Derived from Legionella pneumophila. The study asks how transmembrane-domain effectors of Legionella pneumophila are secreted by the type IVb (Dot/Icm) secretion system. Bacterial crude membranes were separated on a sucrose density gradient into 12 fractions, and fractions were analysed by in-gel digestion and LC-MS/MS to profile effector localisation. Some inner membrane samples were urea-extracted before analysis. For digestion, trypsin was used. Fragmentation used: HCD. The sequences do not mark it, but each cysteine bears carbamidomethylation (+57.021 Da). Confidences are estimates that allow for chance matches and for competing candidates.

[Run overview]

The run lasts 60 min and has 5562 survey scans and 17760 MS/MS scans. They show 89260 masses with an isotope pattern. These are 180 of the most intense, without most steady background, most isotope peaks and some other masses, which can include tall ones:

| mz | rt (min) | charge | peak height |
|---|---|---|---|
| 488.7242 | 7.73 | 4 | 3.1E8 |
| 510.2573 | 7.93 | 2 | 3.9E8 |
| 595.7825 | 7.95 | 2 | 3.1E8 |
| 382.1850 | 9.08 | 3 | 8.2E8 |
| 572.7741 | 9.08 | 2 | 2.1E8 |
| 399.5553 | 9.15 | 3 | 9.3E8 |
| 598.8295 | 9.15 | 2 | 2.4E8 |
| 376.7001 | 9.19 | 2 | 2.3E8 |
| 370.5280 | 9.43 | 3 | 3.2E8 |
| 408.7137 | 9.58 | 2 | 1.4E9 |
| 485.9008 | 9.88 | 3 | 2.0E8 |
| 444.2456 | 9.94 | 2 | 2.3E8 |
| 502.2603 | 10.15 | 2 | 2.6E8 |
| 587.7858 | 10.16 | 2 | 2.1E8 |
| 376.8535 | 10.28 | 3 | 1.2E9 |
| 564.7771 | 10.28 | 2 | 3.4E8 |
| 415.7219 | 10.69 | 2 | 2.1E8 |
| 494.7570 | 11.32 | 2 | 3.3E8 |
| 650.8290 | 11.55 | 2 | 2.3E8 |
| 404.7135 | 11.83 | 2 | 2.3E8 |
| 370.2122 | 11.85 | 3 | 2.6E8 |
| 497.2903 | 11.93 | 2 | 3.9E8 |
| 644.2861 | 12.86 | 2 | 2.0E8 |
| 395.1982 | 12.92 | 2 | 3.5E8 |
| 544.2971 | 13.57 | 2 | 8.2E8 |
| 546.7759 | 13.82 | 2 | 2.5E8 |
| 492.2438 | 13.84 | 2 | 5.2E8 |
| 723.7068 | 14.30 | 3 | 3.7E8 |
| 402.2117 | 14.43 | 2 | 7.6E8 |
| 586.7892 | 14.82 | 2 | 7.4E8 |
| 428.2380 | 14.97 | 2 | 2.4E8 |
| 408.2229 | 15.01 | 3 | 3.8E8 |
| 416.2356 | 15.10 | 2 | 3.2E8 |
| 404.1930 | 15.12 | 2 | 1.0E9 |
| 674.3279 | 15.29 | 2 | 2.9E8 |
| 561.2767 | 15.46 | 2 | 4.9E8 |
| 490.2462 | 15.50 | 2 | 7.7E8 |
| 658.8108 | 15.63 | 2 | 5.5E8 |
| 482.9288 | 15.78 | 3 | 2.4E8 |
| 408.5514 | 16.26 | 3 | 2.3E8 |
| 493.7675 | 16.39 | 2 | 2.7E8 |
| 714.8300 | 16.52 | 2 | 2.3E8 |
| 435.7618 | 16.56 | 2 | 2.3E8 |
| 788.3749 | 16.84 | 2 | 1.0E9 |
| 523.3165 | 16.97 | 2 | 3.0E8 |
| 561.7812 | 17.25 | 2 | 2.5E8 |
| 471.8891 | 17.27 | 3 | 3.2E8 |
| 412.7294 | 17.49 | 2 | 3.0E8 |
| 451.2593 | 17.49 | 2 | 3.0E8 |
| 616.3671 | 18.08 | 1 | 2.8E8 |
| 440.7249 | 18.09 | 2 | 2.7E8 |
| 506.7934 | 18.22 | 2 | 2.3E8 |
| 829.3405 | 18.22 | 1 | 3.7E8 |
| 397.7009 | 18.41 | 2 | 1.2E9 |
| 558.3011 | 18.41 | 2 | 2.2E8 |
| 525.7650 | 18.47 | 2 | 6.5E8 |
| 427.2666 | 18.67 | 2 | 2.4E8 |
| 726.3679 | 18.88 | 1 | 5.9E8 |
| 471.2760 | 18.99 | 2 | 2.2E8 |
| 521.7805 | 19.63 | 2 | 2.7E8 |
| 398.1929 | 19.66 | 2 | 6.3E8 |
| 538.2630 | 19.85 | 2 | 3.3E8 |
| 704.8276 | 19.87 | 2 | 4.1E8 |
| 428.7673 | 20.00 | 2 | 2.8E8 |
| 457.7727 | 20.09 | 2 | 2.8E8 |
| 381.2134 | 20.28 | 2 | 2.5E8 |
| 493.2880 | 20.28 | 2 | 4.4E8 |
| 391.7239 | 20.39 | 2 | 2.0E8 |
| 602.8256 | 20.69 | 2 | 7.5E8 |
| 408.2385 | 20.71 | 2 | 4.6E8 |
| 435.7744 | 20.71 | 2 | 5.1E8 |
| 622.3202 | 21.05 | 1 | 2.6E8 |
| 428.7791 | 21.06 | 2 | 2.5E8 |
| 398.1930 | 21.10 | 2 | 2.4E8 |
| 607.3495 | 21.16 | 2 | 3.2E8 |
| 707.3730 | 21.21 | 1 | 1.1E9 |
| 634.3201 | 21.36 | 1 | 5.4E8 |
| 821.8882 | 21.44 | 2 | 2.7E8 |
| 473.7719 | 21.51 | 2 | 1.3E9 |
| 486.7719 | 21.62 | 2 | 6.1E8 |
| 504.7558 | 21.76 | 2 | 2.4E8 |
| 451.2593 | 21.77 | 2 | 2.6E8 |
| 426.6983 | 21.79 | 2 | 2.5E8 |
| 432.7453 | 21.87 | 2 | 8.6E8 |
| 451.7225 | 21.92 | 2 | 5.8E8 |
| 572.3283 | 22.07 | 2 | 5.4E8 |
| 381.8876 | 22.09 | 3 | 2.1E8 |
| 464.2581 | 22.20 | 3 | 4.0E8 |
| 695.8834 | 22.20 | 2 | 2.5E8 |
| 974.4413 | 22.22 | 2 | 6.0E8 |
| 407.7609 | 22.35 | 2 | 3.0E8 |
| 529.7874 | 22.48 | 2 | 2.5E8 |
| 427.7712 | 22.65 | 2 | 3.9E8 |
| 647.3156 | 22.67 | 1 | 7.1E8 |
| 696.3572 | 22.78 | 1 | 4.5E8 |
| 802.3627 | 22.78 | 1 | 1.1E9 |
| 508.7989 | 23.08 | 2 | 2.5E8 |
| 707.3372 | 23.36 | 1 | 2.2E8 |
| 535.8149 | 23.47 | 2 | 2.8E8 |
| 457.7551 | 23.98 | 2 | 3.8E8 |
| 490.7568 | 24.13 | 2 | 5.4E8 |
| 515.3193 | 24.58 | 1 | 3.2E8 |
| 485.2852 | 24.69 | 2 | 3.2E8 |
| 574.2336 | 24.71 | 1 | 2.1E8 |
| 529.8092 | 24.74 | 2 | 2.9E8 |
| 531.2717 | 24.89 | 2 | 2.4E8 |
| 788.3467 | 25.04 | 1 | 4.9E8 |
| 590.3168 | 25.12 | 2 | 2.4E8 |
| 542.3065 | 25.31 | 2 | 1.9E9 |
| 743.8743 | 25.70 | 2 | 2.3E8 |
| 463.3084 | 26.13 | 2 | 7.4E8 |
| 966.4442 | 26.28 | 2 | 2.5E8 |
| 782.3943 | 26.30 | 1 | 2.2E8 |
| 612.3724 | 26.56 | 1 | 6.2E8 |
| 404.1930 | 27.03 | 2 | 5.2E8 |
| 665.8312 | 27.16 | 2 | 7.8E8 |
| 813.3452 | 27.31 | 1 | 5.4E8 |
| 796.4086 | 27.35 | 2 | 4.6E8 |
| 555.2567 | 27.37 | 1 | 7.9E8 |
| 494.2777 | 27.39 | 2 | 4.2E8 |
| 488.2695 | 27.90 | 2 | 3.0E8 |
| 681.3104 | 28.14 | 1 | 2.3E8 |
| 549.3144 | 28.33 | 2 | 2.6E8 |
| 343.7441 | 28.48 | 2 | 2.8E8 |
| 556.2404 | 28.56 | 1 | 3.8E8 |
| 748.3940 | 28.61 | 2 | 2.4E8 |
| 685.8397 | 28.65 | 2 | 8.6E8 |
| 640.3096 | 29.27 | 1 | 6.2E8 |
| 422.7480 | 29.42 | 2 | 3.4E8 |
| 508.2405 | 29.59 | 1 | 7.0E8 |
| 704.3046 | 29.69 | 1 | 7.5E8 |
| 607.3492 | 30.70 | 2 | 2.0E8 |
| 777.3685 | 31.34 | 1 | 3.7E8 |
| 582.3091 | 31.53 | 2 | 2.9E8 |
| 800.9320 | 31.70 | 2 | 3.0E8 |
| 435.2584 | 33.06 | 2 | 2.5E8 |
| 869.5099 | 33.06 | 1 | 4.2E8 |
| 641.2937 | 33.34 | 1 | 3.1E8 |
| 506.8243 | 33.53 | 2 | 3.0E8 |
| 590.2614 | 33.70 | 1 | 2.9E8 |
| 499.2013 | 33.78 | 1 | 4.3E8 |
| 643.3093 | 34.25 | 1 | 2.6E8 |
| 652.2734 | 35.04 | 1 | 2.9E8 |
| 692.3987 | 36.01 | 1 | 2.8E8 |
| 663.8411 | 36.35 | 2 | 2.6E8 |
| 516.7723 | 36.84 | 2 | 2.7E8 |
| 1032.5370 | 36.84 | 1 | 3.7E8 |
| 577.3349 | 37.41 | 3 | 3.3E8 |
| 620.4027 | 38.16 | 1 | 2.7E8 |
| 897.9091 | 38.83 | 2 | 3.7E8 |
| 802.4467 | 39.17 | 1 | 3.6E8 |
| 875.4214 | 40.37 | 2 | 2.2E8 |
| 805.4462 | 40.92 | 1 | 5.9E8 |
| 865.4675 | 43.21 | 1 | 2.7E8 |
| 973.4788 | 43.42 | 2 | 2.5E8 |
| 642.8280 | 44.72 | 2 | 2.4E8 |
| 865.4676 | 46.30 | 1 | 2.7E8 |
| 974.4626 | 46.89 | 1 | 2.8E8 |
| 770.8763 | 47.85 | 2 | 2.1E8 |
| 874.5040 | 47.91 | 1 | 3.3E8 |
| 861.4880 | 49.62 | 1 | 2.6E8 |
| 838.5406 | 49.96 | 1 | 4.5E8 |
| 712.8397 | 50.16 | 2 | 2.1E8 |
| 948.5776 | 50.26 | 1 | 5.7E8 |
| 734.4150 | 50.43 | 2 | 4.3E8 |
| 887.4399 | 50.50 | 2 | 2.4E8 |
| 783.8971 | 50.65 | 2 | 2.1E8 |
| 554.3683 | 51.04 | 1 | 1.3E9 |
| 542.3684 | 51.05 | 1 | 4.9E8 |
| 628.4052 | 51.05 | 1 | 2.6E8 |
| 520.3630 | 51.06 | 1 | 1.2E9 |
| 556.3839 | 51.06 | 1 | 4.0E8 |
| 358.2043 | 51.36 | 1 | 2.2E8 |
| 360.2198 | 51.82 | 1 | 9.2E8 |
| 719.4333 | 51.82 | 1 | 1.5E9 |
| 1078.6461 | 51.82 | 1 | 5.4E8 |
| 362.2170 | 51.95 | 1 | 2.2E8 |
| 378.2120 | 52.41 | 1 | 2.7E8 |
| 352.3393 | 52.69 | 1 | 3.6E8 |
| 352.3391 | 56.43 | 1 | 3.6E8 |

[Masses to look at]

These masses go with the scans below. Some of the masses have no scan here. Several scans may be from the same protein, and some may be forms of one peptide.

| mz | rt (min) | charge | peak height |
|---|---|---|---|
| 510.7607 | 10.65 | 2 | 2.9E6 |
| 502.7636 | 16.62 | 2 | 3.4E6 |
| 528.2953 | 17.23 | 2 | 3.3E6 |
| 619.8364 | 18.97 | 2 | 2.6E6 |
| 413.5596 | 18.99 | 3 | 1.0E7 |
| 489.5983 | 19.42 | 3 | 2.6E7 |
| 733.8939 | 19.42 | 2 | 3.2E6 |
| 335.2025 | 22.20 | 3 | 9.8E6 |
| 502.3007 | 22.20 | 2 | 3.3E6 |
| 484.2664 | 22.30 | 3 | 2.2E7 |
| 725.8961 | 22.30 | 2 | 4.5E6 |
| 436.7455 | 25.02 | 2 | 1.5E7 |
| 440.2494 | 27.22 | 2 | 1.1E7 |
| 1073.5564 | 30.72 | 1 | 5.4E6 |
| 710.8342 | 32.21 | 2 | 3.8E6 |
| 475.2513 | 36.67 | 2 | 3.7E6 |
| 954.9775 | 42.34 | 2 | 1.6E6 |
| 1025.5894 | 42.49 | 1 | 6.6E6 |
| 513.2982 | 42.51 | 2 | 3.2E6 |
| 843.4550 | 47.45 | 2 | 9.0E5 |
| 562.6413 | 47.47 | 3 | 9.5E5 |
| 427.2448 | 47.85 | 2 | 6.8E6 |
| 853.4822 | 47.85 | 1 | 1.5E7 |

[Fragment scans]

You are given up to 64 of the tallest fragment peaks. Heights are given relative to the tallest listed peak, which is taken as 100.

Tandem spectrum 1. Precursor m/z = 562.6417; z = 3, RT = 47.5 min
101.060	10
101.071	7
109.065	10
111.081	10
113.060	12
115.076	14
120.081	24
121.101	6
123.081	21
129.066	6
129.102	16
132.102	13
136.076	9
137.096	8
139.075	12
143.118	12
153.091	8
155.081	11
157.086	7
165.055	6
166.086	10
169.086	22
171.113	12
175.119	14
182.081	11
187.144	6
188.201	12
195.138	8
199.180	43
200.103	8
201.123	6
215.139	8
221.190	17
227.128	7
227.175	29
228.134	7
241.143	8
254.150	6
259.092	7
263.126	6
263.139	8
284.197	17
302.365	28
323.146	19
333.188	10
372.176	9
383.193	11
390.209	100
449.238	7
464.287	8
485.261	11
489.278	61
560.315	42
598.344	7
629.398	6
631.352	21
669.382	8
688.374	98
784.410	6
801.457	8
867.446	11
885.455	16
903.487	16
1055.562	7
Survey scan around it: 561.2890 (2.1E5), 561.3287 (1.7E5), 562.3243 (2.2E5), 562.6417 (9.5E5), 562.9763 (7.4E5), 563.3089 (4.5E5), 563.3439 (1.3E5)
Potential peptides:
* LIEELADTLGAAVGASR: 0.99
Fragment assignments: 101.071 int. GA-CO, 129.066 int. GA, 143.118 int. LG-CO, 171.113 int. LG, 175.119 y1+, 187.144 int. TL-CO, 199.180 a2+, 200.103 int. GAA, 215.139 int. TL, 227.175 b2+, 228.134 int. AVG, 259.092 int. EE, 333.188 y3+, 372.176 int. IEE, 390.209 y4+, 485.261 b4+, 489.278 y5+, 560.315 y6+, 598.344 b5+, 631.352 y7+, 669.382 b6+, 688.374 y8+, 784.410 b7+, 801.457 y9+, 867.446 b8-H2O+, 885.455 b8+, 1055.562 b10+

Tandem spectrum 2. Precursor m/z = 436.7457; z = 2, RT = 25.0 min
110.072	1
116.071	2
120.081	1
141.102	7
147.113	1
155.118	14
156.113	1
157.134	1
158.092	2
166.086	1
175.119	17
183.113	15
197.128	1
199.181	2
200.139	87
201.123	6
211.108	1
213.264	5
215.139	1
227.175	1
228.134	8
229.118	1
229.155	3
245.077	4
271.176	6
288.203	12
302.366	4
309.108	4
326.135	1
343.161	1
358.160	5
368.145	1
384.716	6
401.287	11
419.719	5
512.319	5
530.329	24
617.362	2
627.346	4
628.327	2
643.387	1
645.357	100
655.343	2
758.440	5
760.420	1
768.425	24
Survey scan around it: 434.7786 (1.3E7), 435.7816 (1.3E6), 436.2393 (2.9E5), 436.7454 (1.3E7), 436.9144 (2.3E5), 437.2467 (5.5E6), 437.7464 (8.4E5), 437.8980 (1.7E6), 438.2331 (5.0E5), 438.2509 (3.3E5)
Potential peptides:
* NIDEIIR: 0.50
* NIDEILR: 0.50
The I/L forms fit the peaks equally well.
Fragment assignments, taking the likeliest candidate: 158.092 y1-NH3+, 175.119 y1+, 199.181 int. II-CO, 200.139 a2+, 201.123 int. ID-CO, 211.108 b2-NH3+, 227.175 int. II, 228.134 b2+, 229.118 int. ID, 245.077 int. DE, 271.176 y2-NH3+, 288.203 y2+, 326.135 b3-NH3+, 343.161 b3+, 358.160 int. IDE, 401.287 y3+, 512.319 y4-H2O+, 530.329 y4+, 627.346 y5-H2O+, 628.327 y5-NH3+, 645.357 y5+, 758.440 y6+

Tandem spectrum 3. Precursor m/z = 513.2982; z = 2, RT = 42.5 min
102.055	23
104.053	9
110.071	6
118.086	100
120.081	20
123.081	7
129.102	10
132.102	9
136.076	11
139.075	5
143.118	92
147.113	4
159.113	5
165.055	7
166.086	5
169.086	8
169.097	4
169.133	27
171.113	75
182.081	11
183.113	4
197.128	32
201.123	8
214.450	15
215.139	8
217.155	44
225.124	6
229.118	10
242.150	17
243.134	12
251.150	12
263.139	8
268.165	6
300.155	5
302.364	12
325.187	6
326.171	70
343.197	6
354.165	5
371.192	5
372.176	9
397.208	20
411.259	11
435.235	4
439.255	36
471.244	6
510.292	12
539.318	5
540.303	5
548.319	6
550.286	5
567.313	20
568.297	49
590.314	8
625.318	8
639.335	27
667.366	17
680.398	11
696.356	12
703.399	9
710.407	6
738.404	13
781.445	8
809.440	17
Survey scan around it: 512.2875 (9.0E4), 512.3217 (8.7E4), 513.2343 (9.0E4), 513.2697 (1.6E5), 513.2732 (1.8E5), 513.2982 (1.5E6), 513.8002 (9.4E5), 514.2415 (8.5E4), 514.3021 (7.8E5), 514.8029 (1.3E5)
Potential peptides:
* GIAPVEIEVV: 0.85
Fragment assignments: 102.055 immonium E, 118.086 y1+, 143.118 a2+, 171.113 b2+, 217.155 y2+, 242.150 b3+, 268.165 int. APV, 326.171 int. PVE, 354.165 int. EIE-H2O, 372.176 int. EIE, 397.208 int. APVE, 439.255 int. PVEI, 471.244 int. VEIE, 539.318 a6+, 567.313 b6+, 568.297 int. PVEIE, 667.366 int. PVEIEV, 680.398 b7+, 781.445 a8+, 809.440 b8+

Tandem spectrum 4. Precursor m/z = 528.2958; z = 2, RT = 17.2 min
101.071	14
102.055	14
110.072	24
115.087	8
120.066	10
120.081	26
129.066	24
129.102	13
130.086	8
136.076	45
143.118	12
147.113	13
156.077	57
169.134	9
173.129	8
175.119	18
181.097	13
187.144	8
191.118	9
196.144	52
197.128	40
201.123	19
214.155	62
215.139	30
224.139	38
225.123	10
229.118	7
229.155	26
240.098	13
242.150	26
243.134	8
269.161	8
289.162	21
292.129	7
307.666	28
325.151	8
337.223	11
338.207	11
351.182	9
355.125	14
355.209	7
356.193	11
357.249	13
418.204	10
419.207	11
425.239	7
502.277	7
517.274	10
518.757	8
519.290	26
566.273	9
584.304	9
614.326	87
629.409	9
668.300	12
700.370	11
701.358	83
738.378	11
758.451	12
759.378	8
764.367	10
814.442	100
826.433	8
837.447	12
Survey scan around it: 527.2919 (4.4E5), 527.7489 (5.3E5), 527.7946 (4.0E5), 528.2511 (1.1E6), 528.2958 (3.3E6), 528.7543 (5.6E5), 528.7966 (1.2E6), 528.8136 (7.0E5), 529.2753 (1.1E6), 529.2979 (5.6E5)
Potential peptides:
* QIISPVENR: 0.99
Fragment assignments: 101.071 a1+, 102.055 immonium E, 169.134 int. PV-CO, 173.129 int. IS-CO, 175.119 y1+, 197.128 int. PV, 201.123 int. IS, 214.155 a2+, 224.139 b2-H2O+, 225.123 b2-NH3+, 229.118 int. VE, 242.150 b2+, 289.162 y2+, 307.666 y5++, 337.223 b3-H2O+, 338.207 b3-NH3+, 351.182 y6++, 418.204 y3+, 425.239 b4-NH3+, 517.274 y4+, 519.290 precursor-H2O++, 614.326 y5+, 701.358 y6+, 814.442 y7+

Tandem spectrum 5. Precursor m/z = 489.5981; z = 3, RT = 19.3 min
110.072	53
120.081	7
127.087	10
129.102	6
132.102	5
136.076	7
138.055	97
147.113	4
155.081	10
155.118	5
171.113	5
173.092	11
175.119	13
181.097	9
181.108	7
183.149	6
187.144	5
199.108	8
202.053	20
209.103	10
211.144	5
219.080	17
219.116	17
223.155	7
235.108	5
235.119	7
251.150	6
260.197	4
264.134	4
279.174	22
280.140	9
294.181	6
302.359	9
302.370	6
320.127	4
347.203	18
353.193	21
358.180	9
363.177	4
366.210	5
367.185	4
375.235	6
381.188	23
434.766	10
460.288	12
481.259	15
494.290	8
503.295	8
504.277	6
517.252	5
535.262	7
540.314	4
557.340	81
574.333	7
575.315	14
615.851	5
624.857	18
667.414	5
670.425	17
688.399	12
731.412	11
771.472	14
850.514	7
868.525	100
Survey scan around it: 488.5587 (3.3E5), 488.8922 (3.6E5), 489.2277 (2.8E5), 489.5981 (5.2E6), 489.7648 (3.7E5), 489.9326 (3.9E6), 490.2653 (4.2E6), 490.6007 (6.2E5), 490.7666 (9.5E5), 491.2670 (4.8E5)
Potential peptides:
* AM[+15.9949]TAAHPTLPIATR: 0.99
Fragment assignments: 110.072 immonium H, 155.081 b2-CH4SO+, 171.113 int. PT-CO, 173.092 int. TA, 175.119 y1+, 181.097 int. PT-H2O, 181.108 int. AH-CO, 183.149 int. LP-CO, 199.108 int. PT, 209.103 int. AH, 211.144 int. LP, 219.080 b2+, 235.119 int. HP, 279.174 y5++, 280.140 int. AAH, 320.127 b3+, 347.203 y3+, 381.188 int. TAAH, 434.766 y8++, 460.288 y4+, 494.290 y9-H2O++, 503.295 y9++, 535.262 b6-CH4SO+, 540.314 y5-NH3+, 557.340 y5+, 574.333 y11++, 615.851 y12-H2O++, 624.857 y12++, 670.425 y6+, 771.472 y7+, 850.514 y8-H2O+, 868.525 y8+

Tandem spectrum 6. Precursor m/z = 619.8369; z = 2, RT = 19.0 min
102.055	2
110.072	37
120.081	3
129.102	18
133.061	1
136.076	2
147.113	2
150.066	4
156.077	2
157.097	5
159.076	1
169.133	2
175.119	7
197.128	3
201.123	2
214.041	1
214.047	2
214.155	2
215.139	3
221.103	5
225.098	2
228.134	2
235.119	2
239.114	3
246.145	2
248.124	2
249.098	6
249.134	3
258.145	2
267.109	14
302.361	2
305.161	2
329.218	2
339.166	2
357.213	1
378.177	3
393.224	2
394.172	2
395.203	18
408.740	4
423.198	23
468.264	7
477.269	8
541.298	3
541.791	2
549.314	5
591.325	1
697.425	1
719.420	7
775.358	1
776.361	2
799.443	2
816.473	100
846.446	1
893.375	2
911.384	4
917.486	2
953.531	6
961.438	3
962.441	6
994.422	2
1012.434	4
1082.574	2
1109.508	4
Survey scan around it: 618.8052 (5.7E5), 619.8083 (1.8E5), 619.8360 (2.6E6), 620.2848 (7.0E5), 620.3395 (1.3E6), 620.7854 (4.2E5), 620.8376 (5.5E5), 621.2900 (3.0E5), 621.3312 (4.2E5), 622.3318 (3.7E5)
Potential peptides:
* GVEHPVAGVAFR: 0.99
Fragment assignments: 102.055 immonium E, 110.072 immonium H, 120.081 immonium F, 129.102 a2+, 157.097 b2+, 169.133 int. PV-CO, 175.119 y1+, 197.128 int. PV, 228.134 int. VAG, 235.119 int. HP, 239.114 int. EH-CO, 249.098 int. EH-H2O, 258.145 a3+, 267.109 int. EH, 305.161 y2-NH3+, 393.224 y3+, 395.203 a4+, 408.740 y8++, 423.198 b4+, 477.269 y9++, 541.791 y10++, 549.314 y5+, 591.325 y11++, 719.420 y7+, 799.443 y8-NH3+, 816.473 y8+, 846.446 b9+, 917.486 b10+, 953.531 y9+, 1082.574 y10+

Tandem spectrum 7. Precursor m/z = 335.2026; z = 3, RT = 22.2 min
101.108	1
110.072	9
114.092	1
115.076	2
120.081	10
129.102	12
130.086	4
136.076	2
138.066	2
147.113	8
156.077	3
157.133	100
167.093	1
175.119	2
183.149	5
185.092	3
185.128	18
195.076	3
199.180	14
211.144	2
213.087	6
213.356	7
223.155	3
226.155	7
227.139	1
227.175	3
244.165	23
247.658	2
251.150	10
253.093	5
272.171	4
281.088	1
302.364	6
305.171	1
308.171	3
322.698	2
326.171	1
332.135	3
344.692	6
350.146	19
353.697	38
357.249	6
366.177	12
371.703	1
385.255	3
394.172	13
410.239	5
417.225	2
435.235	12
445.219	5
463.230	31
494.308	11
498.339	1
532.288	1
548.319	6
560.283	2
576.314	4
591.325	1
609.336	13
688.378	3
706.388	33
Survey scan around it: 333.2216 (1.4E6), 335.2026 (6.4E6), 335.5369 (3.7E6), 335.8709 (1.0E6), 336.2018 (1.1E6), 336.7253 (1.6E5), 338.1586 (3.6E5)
Potential peptides:
* AILPDHLPK: 0.99
Fragment assignments: 101.108 immonium K, 110.072 immonium H, 129.102 y1-H2O+, 130.086 y1-NH3+, 147.113 y1+, 157.133 a2+, 183.149 int. LP-CO, 185.092 int. PD-CO, 185.128 b2+, 199.180 int. IL-CO, 211.144 int. LP, 213.087 int. PD, 223.155 int. HL-CO, 226.155 y2-H2O+, 227.139 y2-NH3+, 227.175 int. IL, 244.165 y2+, 247.658 y4++, 251.150 int. HL, 253.093 int. DH, 305.171 y5++, 326.171 int. LPD, 344.692 y6-H2O++, 350.146 int. PDH, 353.697 y6++, 357.249 y3+, 366.177 int. DHL, 410.239 y7++, 463.230 int. LPDH, 494.308 y4+, 560.283 int. PDHLP, 591.325 y5-H2O+, 609.336 y5+, 688.378 y6-H2O+, 706.388 y6+

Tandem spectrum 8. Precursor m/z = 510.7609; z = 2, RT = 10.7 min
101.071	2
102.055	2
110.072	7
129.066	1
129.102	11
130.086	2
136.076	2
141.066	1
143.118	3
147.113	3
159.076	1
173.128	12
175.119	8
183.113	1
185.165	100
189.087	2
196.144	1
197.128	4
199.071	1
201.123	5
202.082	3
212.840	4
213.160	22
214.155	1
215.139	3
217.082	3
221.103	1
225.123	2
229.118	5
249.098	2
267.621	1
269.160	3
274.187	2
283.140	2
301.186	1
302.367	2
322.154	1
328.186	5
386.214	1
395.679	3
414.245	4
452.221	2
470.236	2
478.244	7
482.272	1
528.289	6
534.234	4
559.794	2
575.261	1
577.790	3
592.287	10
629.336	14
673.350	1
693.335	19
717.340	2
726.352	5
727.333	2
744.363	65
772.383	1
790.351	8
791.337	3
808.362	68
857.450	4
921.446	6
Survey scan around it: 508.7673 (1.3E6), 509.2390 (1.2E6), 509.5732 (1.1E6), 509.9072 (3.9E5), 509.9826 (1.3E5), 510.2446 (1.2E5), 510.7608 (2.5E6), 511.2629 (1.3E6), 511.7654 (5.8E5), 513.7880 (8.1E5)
Potential peptides:
* VIDTNGM[+15.9949]VR: 0.99
Fragment assignments: 175.119 y1+, 185.165 a2+, 189.087 int. DT-CO, 199.071 int. DT-H2O, 201.123 int. ID-CO, 213.160 b2+, 217.082 int. DT, 229.118 int. ID, 274.187 y2+, 328.186 b3+, 395.679 y7-H2O++, 414.245 y4-CH4SO+, 452.221 y8-H2O++, 478.244 y4+, 528.289 y5-CH4SO+, 575.261 y5-NH3+, 592.287 y5+, 629.336 y6-CH4SO+, 693.335 y6+, 744.363 y7-CH4SO+, 790.351 y7-H2O+, 791.337 y7-NH3+, 808.362 y7+, 857.450 y8-CH4SO+, 921.446 y8+

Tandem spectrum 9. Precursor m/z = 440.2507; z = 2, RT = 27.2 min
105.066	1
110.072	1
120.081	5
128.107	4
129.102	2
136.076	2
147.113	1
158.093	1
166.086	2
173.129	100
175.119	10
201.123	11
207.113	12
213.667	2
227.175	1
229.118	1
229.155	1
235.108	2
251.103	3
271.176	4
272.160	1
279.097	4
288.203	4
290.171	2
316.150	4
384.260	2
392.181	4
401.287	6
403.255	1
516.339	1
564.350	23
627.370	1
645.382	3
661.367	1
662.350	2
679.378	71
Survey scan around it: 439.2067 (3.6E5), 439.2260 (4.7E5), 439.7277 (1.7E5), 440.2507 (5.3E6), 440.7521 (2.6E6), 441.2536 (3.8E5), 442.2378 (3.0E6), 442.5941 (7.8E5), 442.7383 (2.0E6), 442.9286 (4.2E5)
Potential peptides:
* SIDYLIR: 0.99
Fragment assignments: 136.076 immonium Y, 158.093 y1-NH3+, 173.129 a2+, 175.119 y1+, 201.123 b2+, 227.175 int. LI, 229.118 int. ID, 251.103 int. DY-CO, 271.176 y2-NH3+, 279.097 int. DY, 288.203 y2+, 316.150 b3+, 384.260 y3-NH3+, 392.181 int. IDY, 401.287 y3+, 564.350 y4+, 661.367 y5-H2O+, 662.350 y5-NH3+, 679.378 y5+

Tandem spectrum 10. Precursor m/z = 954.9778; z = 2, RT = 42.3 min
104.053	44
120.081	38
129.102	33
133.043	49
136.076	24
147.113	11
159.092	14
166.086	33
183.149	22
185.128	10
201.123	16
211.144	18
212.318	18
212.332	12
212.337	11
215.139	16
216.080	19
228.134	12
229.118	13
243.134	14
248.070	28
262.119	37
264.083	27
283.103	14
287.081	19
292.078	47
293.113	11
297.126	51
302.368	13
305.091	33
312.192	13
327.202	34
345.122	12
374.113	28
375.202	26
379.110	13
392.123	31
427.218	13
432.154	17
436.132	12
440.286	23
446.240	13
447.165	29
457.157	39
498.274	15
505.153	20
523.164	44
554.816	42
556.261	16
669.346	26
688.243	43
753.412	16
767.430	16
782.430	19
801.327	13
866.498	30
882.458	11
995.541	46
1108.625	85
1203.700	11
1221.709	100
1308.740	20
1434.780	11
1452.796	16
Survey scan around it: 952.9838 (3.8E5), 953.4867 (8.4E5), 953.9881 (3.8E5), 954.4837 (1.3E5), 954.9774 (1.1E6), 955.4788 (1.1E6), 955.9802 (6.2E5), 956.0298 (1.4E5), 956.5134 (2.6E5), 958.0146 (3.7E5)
Potential peptides:
* LPTKPTEVELISGSCMF: 0.99
Fragment assignments: 104.053 immonium M, 120.081 immonium F, 133.043 immonium C(cam), 166.086 y1+, 183.149 a2+, 201.123 int. IS, 211.144 b2+, 215.139 int. EL-CO, 229.118 int. EV, 243.134 int. EL, 248.070 int. SC, 264.083 int. CM-CO, 287.081 int. GSC-H2O, 292.078 int. CM, 297.126 y2+, 305.091 int. GSC, 312.192 b3+, 327.202 int. PTK, 379.110 int. SCM, 392.123 int. SGSC, 427.218 int. PTEV, 436.132 int. GSCM, 440.286 b4+, 457.157 y3+, 498.274 b9++, 554.816 b10++, 556.261 int. PTEVE, 669.346 int. PTEVEL, 688.243 y6+, 767.430 b7+, 801.327 y7+, 866.498 b8+, 995.541 b9+, 1108.625 b10+, 1203.700 b11-H2O+, 1221.709 b11+, 1308.740 b12+, 1434.780 b14-H2O+, 1452.796 b14+

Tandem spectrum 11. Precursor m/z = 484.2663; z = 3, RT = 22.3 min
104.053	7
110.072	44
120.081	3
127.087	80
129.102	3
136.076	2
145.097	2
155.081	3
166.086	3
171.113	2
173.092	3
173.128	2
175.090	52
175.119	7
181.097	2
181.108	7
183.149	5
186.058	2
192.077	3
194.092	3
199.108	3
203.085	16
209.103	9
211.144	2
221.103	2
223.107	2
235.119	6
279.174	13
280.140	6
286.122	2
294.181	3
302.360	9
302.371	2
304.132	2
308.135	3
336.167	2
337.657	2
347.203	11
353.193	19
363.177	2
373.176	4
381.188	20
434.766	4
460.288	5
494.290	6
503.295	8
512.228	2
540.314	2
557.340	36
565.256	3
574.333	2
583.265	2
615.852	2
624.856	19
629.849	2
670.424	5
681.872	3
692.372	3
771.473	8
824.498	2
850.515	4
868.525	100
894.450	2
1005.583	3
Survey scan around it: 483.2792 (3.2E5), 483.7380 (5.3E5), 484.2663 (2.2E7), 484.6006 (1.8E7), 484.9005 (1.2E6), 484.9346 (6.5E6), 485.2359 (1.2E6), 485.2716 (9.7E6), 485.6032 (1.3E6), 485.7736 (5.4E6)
Against scan 5, the neutral mass is about 16.00 Da lighter. Recurring here: scan 5's y5++, y6+, y7+, y8+, y8++, y9++, y11++ and y12++. Shifted by that mass: scan 5's b2+ to 203.085, b3+ to 304.132.
Potential peptides:
* AMTAAHPTLPIATR: 0.99
Fragment assignments: 104.053 immonium M, 110.072 immonium H, 145.097 int. TA-CO, 155.081 int. TA-H2O, 171.113 int. PT-CO, 173.092 int. TA, 175.090 a2+, 175.119 y1+, 181.097 int. PT-H2O, 181.108 int. AH-CO, 183.149 int. LP-CO, 199.108 int. PT, 203.085 b2+, 209.103 int. AH, 211.144 int. LP, 235.119 int. HP, 279.174 y5++, 280.140 int. AAH, 286.122 b3-H2O+, 304.132 b3+, 336.167 int. HPT, 347.203 y3+, 381.188 int. TAAH, 434.766 y8++, 460.288 y4+, 494.290 y9-H2O++, 503.295 y9++, 540.314 y5-NH3+, 557.340 y5+, 565.256 b6-H2O+, 574.333 y11++, 583.265 b6+, 615.852 y12-H2O++, 624.856 y12++, 670.424 y6+, 771.473 y7+, 850.515 y8-H2O+, 868.525 y8+, 894.450 b9+, 1005.583 y9+

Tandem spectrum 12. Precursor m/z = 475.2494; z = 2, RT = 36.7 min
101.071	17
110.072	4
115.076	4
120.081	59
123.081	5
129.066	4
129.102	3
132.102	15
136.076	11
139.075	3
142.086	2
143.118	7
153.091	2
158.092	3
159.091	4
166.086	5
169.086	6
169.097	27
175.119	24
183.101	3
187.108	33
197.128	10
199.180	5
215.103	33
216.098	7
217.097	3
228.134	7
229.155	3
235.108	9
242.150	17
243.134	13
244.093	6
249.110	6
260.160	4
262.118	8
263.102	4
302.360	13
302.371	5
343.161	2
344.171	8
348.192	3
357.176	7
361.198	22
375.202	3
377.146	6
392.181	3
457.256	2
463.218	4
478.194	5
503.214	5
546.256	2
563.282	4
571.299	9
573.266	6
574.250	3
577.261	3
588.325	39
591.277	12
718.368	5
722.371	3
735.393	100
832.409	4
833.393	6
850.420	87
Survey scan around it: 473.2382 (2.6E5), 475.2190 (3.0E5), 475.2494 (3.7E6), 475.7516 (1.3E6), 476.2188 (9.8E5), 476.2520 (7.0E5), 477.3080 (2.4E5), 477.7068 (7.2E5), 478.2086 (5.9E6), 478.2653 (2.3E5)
Potential peptides:
* VDFNLWR: 0.99
Fragment assignments: 120.081 immonium F, 158.092 y1-NH3+, 159.091 immonium W, 175.119 y1+, 187.108 a2+, 215.103 b2+, 228.134 int. NL, 235.108 int. DF-CO, 262.118 int. FN, 263.102 int. DF, 344.171 y2-NH3+, 361.198 y2+, 375.202 int. FNL, 377.146 int. DFN, 457.256 y3-NH3+, 588.325 y4+, 718.368 y5-NH3+, 735.393 y5+, 832.409 y6-H2O+, 833.393 y6-NH3+, 850.420 y6+

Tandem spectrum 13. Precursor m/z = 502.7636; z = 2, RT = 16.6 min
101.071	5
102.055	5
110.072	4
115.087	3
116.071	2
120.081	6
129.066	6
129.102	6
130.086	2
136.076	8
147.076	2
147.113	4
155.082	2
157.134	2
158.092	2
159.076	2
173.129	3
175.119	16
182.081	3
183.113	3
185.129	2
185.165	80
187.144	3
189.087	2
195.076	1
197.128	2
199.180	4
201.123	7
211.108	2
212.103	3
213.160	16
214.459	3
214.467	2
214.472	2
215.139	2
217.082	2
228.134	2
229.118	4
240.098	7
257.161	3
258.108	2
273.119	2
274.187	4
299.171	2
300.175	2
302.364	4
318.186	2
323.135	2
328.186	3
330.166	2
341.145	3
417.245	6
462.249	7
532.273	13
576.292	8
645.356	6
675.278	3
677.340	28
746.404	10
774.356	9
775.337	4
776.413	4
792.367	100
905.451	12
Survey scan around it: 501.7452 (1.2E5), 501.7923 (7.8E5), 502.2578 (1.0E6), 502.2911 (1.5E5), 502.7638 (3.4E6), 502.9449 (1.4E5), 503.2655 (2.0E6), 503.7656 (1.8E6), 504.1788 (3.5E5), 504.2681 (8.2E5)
Compared with scan 8, this peptide measures about 15.99 Da lighter. Shared peaks include scan 8's b2+, b3+, y1+ and y2+. Moved by the same mass: scan 8's y4+ to 462.249, y5+ to 576.292, y6+ to 677.340, y7+ to 792.367, y8+ to 905.451.
Potential peptides:
* VIDTNGMVR: 0.99
Fragment assignments: 158.092 y1-NH3+, 175.119 y1+, 185.165 a2+, 189.087 int. DT-CO, 201.123 int. ID-CO, 213.160 b2+, 217.082 int. DT, 229.118 int. ID, 257.161 y2-NH3+, 273.119 int. TNG, 274.187 y2+, 328.186 b3+, 330.166 y6-H2O++, 462.249 y4+, 576.292 y5+, 677.340 y6+, 774.356 y7-H2O+, 775.337 y7-NH3+, 792.367 y7+, 905.451 y8+

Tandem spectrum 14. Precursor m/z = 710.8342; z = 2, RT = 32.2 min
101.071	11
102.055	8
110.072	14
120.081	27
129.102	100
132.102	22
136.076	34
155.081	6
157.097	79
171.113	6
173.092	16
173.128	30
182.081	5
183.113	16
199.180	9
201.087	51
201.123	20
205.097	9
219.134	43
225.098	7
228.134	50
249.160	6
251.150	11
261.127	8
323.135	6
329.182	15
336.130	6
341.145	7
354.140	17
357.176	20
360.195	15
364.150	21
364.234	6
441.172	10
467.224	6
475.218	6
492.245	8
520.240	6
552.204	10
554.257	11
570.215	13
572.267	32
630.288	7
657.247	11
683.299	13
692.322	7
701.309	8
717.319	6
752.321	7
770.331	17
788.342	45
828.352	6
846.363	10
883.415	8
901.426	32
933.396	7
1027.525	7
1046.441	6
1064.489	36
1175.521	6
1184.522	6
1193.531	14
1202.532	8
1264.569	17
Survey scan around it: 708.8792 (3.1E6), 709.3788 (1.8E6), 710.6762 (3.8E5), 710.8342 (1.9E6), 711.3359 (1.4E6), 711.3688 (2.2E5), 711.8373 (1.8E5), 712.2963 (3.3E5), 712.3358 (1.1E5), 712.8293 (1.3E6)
Potential peptides:
* GVAEYLSEHSESL: 0.99
Fragment assignments: 102.055 immonium E, 110.072 immonium H, 129.102 a2+, 132.102 y1+, 136.076 immonium Y, 157.097 b2+, 171.113 int. VA, 173.092 int. AE-CO, 201.087 int. AE, 201.123 y2-H2O+, 219.134 y2+, 225.098 int. HS, 228.134 b3+, 329.182 a4+, 336.130 int. SEH-H2O, 354.140 int. SEH, 357.176 b4+, 364.150 int. AEY, 441.172 int. SEHS, 467.224 int. LSEH, 492.245 a5+, 520.240 b5+, 554.257 y5-H2O+, 572.267 y5+, 683.299 y6-H2O+, 701.309 y6+, 770.331 y7-H2O+, 788.342 y7+, 883.415 y8-H2O+, 901.426 y8+, 1064.489 y9+, 1175.521 y10-H2O+, 1184.522 b11-H2O+, 1193.531 y10+, 1202.532 b11+, 1264.569 y11+

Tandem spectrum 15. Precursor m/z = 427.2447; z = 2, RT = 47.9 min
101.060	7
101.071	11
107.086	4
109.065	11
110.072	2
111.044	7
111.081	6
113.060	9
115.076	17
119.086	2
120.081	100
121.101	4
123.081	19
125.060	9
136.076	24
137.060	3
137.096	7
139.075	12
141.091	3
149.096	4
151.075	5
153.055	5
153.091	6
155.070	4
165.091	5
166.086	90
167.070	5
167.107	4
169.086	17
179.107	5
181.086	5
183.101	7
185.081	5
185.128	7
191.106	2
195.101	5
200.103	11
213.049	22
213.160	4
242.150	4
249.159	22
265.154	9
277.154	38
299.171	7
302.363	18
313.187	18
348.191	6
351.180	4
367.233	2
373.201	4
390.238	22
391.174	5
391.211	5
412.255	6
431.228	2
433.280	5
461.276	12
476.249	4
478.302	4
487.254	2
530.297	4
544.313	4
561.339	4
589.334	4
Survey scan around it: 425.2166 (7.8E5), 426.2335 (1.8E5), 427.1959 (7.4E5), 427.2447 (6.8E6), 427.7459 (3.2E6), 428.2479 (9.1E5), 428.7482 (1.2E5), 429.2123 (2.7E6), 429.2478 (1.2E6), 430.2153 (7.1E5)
Potential peptides:
* LYLAQVF: 0.90
Fragment assignments: 101.071 immonium Q, 120.081 immonium F, 136.076 immonium Y, 166.086 y1+, 185.128 int. LA, 200.103 int. AQ, 249.159 a2+, 265.154 y2+, 277.154 b2+, 299.171 int. AQV, 313.187 int. LAQ, 348.191 int. YLA, 390.238 b3+, 412.255 int. LAQV, 433.280 a4+, 461.276 b4+, 476.249 int. YLAQ, 561.339 a5+, 589.334 b5+

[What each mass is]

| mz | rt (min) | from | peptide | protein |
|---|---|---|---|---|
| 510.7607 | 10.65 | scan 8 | VIDTNGM[+15.9949]VR | Thioredoxin peroxidase (A0A0C9MZ95) |
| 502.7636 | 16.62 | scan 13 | VIDTNGMVR | Thioredoxin peroxidase (A0A0C9MZ95) |
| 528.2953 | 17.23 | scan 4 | QIISPVENR | MFS transporter (A0AAN5SZS1) |
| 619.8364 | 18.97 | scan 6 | GVEHPVAGVAFR | Thioredoxin peroxidase (A0A0C9MZ95) |
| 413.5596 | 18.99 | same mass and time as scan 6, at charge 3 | GVEHPVAGVAFR | Thioredoxin peroxidase (A0A0C9MZ95) |
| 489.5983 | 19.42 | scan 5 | AM[+15.9949]TAAHPTLPIATR | Endolytic peptidoglycan transglycosylase RlpA (A0A128X648) |
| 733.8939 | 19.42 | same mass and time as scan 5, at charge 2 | AM[+15.9949]TAAHPTLPIATR | Endolytic peptidoglycan transglycosylase RlpA (A0A128X648) |
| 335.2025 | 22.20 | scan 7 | AILPDHLPK | MFS transporter (A0AAN5SZS1) |
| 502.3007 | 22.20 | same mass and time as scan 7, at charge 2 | AILPDHLPK | MFS transporter (A0AAN5SZS1) |
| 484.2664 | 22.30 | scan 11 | AMTAAHPTLPIATR | Endolytic peptidoglycan transglycosylase RlpA (A0A128X648) |
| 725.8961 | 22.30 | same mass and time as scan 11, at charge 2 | AMTAAHPTLPIATR | Endolytic peptidoglycan transglycosylase RlpA (A0A128X648) |
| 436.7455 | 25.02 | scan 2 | NIDEIIR (I or L uncertain) | Thioredoxin peroxidase (A0A0C9MZ95) |
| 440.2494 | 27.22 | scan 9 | SIDYLIR | DoxX family protein (A0A131N572) |
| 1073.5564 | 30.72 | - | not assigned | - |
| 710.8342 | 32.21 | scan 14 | GVAEYLSEHSESL | Thioredoxin peroxidase (A0A0C9MZ95) |
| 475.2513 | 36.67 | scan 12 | VDFNLWR | MFS transporter (A0AAN5SZS1) |
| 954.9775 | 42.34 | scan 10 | LPTKPTEVELISGSCMF | Glycosyltransferase family 2 protein (A0A2S6F1L0) |
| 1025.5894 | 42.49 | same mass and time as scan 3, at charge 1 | GIAPVEIEVV | Endolytic peptidoglycan transglycosylase RlpA (A0A128X648) |
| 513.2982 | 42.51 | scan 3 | GIAPVEIEVV | Endolytic peptidoglycan transglycosylase RlpA (A0A128X648) |
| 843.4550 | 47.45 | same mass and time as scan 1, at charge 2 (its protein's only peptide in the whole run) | LIEELADTLGAAVGASR | Electron transfer flavoprotein subunit alpha (A0AAN5R3L3) (rests on one peptide) |
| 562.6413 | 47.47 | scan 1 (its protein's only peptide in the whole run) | LIEELADTLGAAVGASR | Electron transfer flavoprotein subunit alpha (A0AAN5R3L3) (rests on one peptide) |
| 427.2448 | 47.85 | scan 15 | LYLAQVF | DoxX family protein (A0A131N572) |
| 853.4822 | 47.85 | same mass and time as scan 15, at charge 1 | LYLAQVF | DoxX family protein (A0A131N572) |

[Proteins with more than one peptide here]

- Scans 2, 6, 8, 13 and 14: 4 peptides of Thioredoxin peroxidase (C3928_00165, A0A0C9MZ95). These scans cover residues 116-127, 131-139, 151-157 and 189-201 of its 201 residues.
- Scans 3, 5 and 11: 2 peptides of Endolytic peptidoglycan transglycosylase RlpA (rlpA_2, A0A128X648). These scans cover residues 96-109 and 151-160 of its 160 residues.
- Scans 4, 7 and 12: 3 peptides of MFS transporter (JBJ86_02380, A0AAN5SZS1). These scans cover residues 131-139, 208-214 and 362-370 of its 435 residues.
- Scans 9 and 15: 2 peptides of DoxX family protein (JBJ86_09070, A0A131N572). These scans cover residues 29-35 and 140-146 of its 154 residues.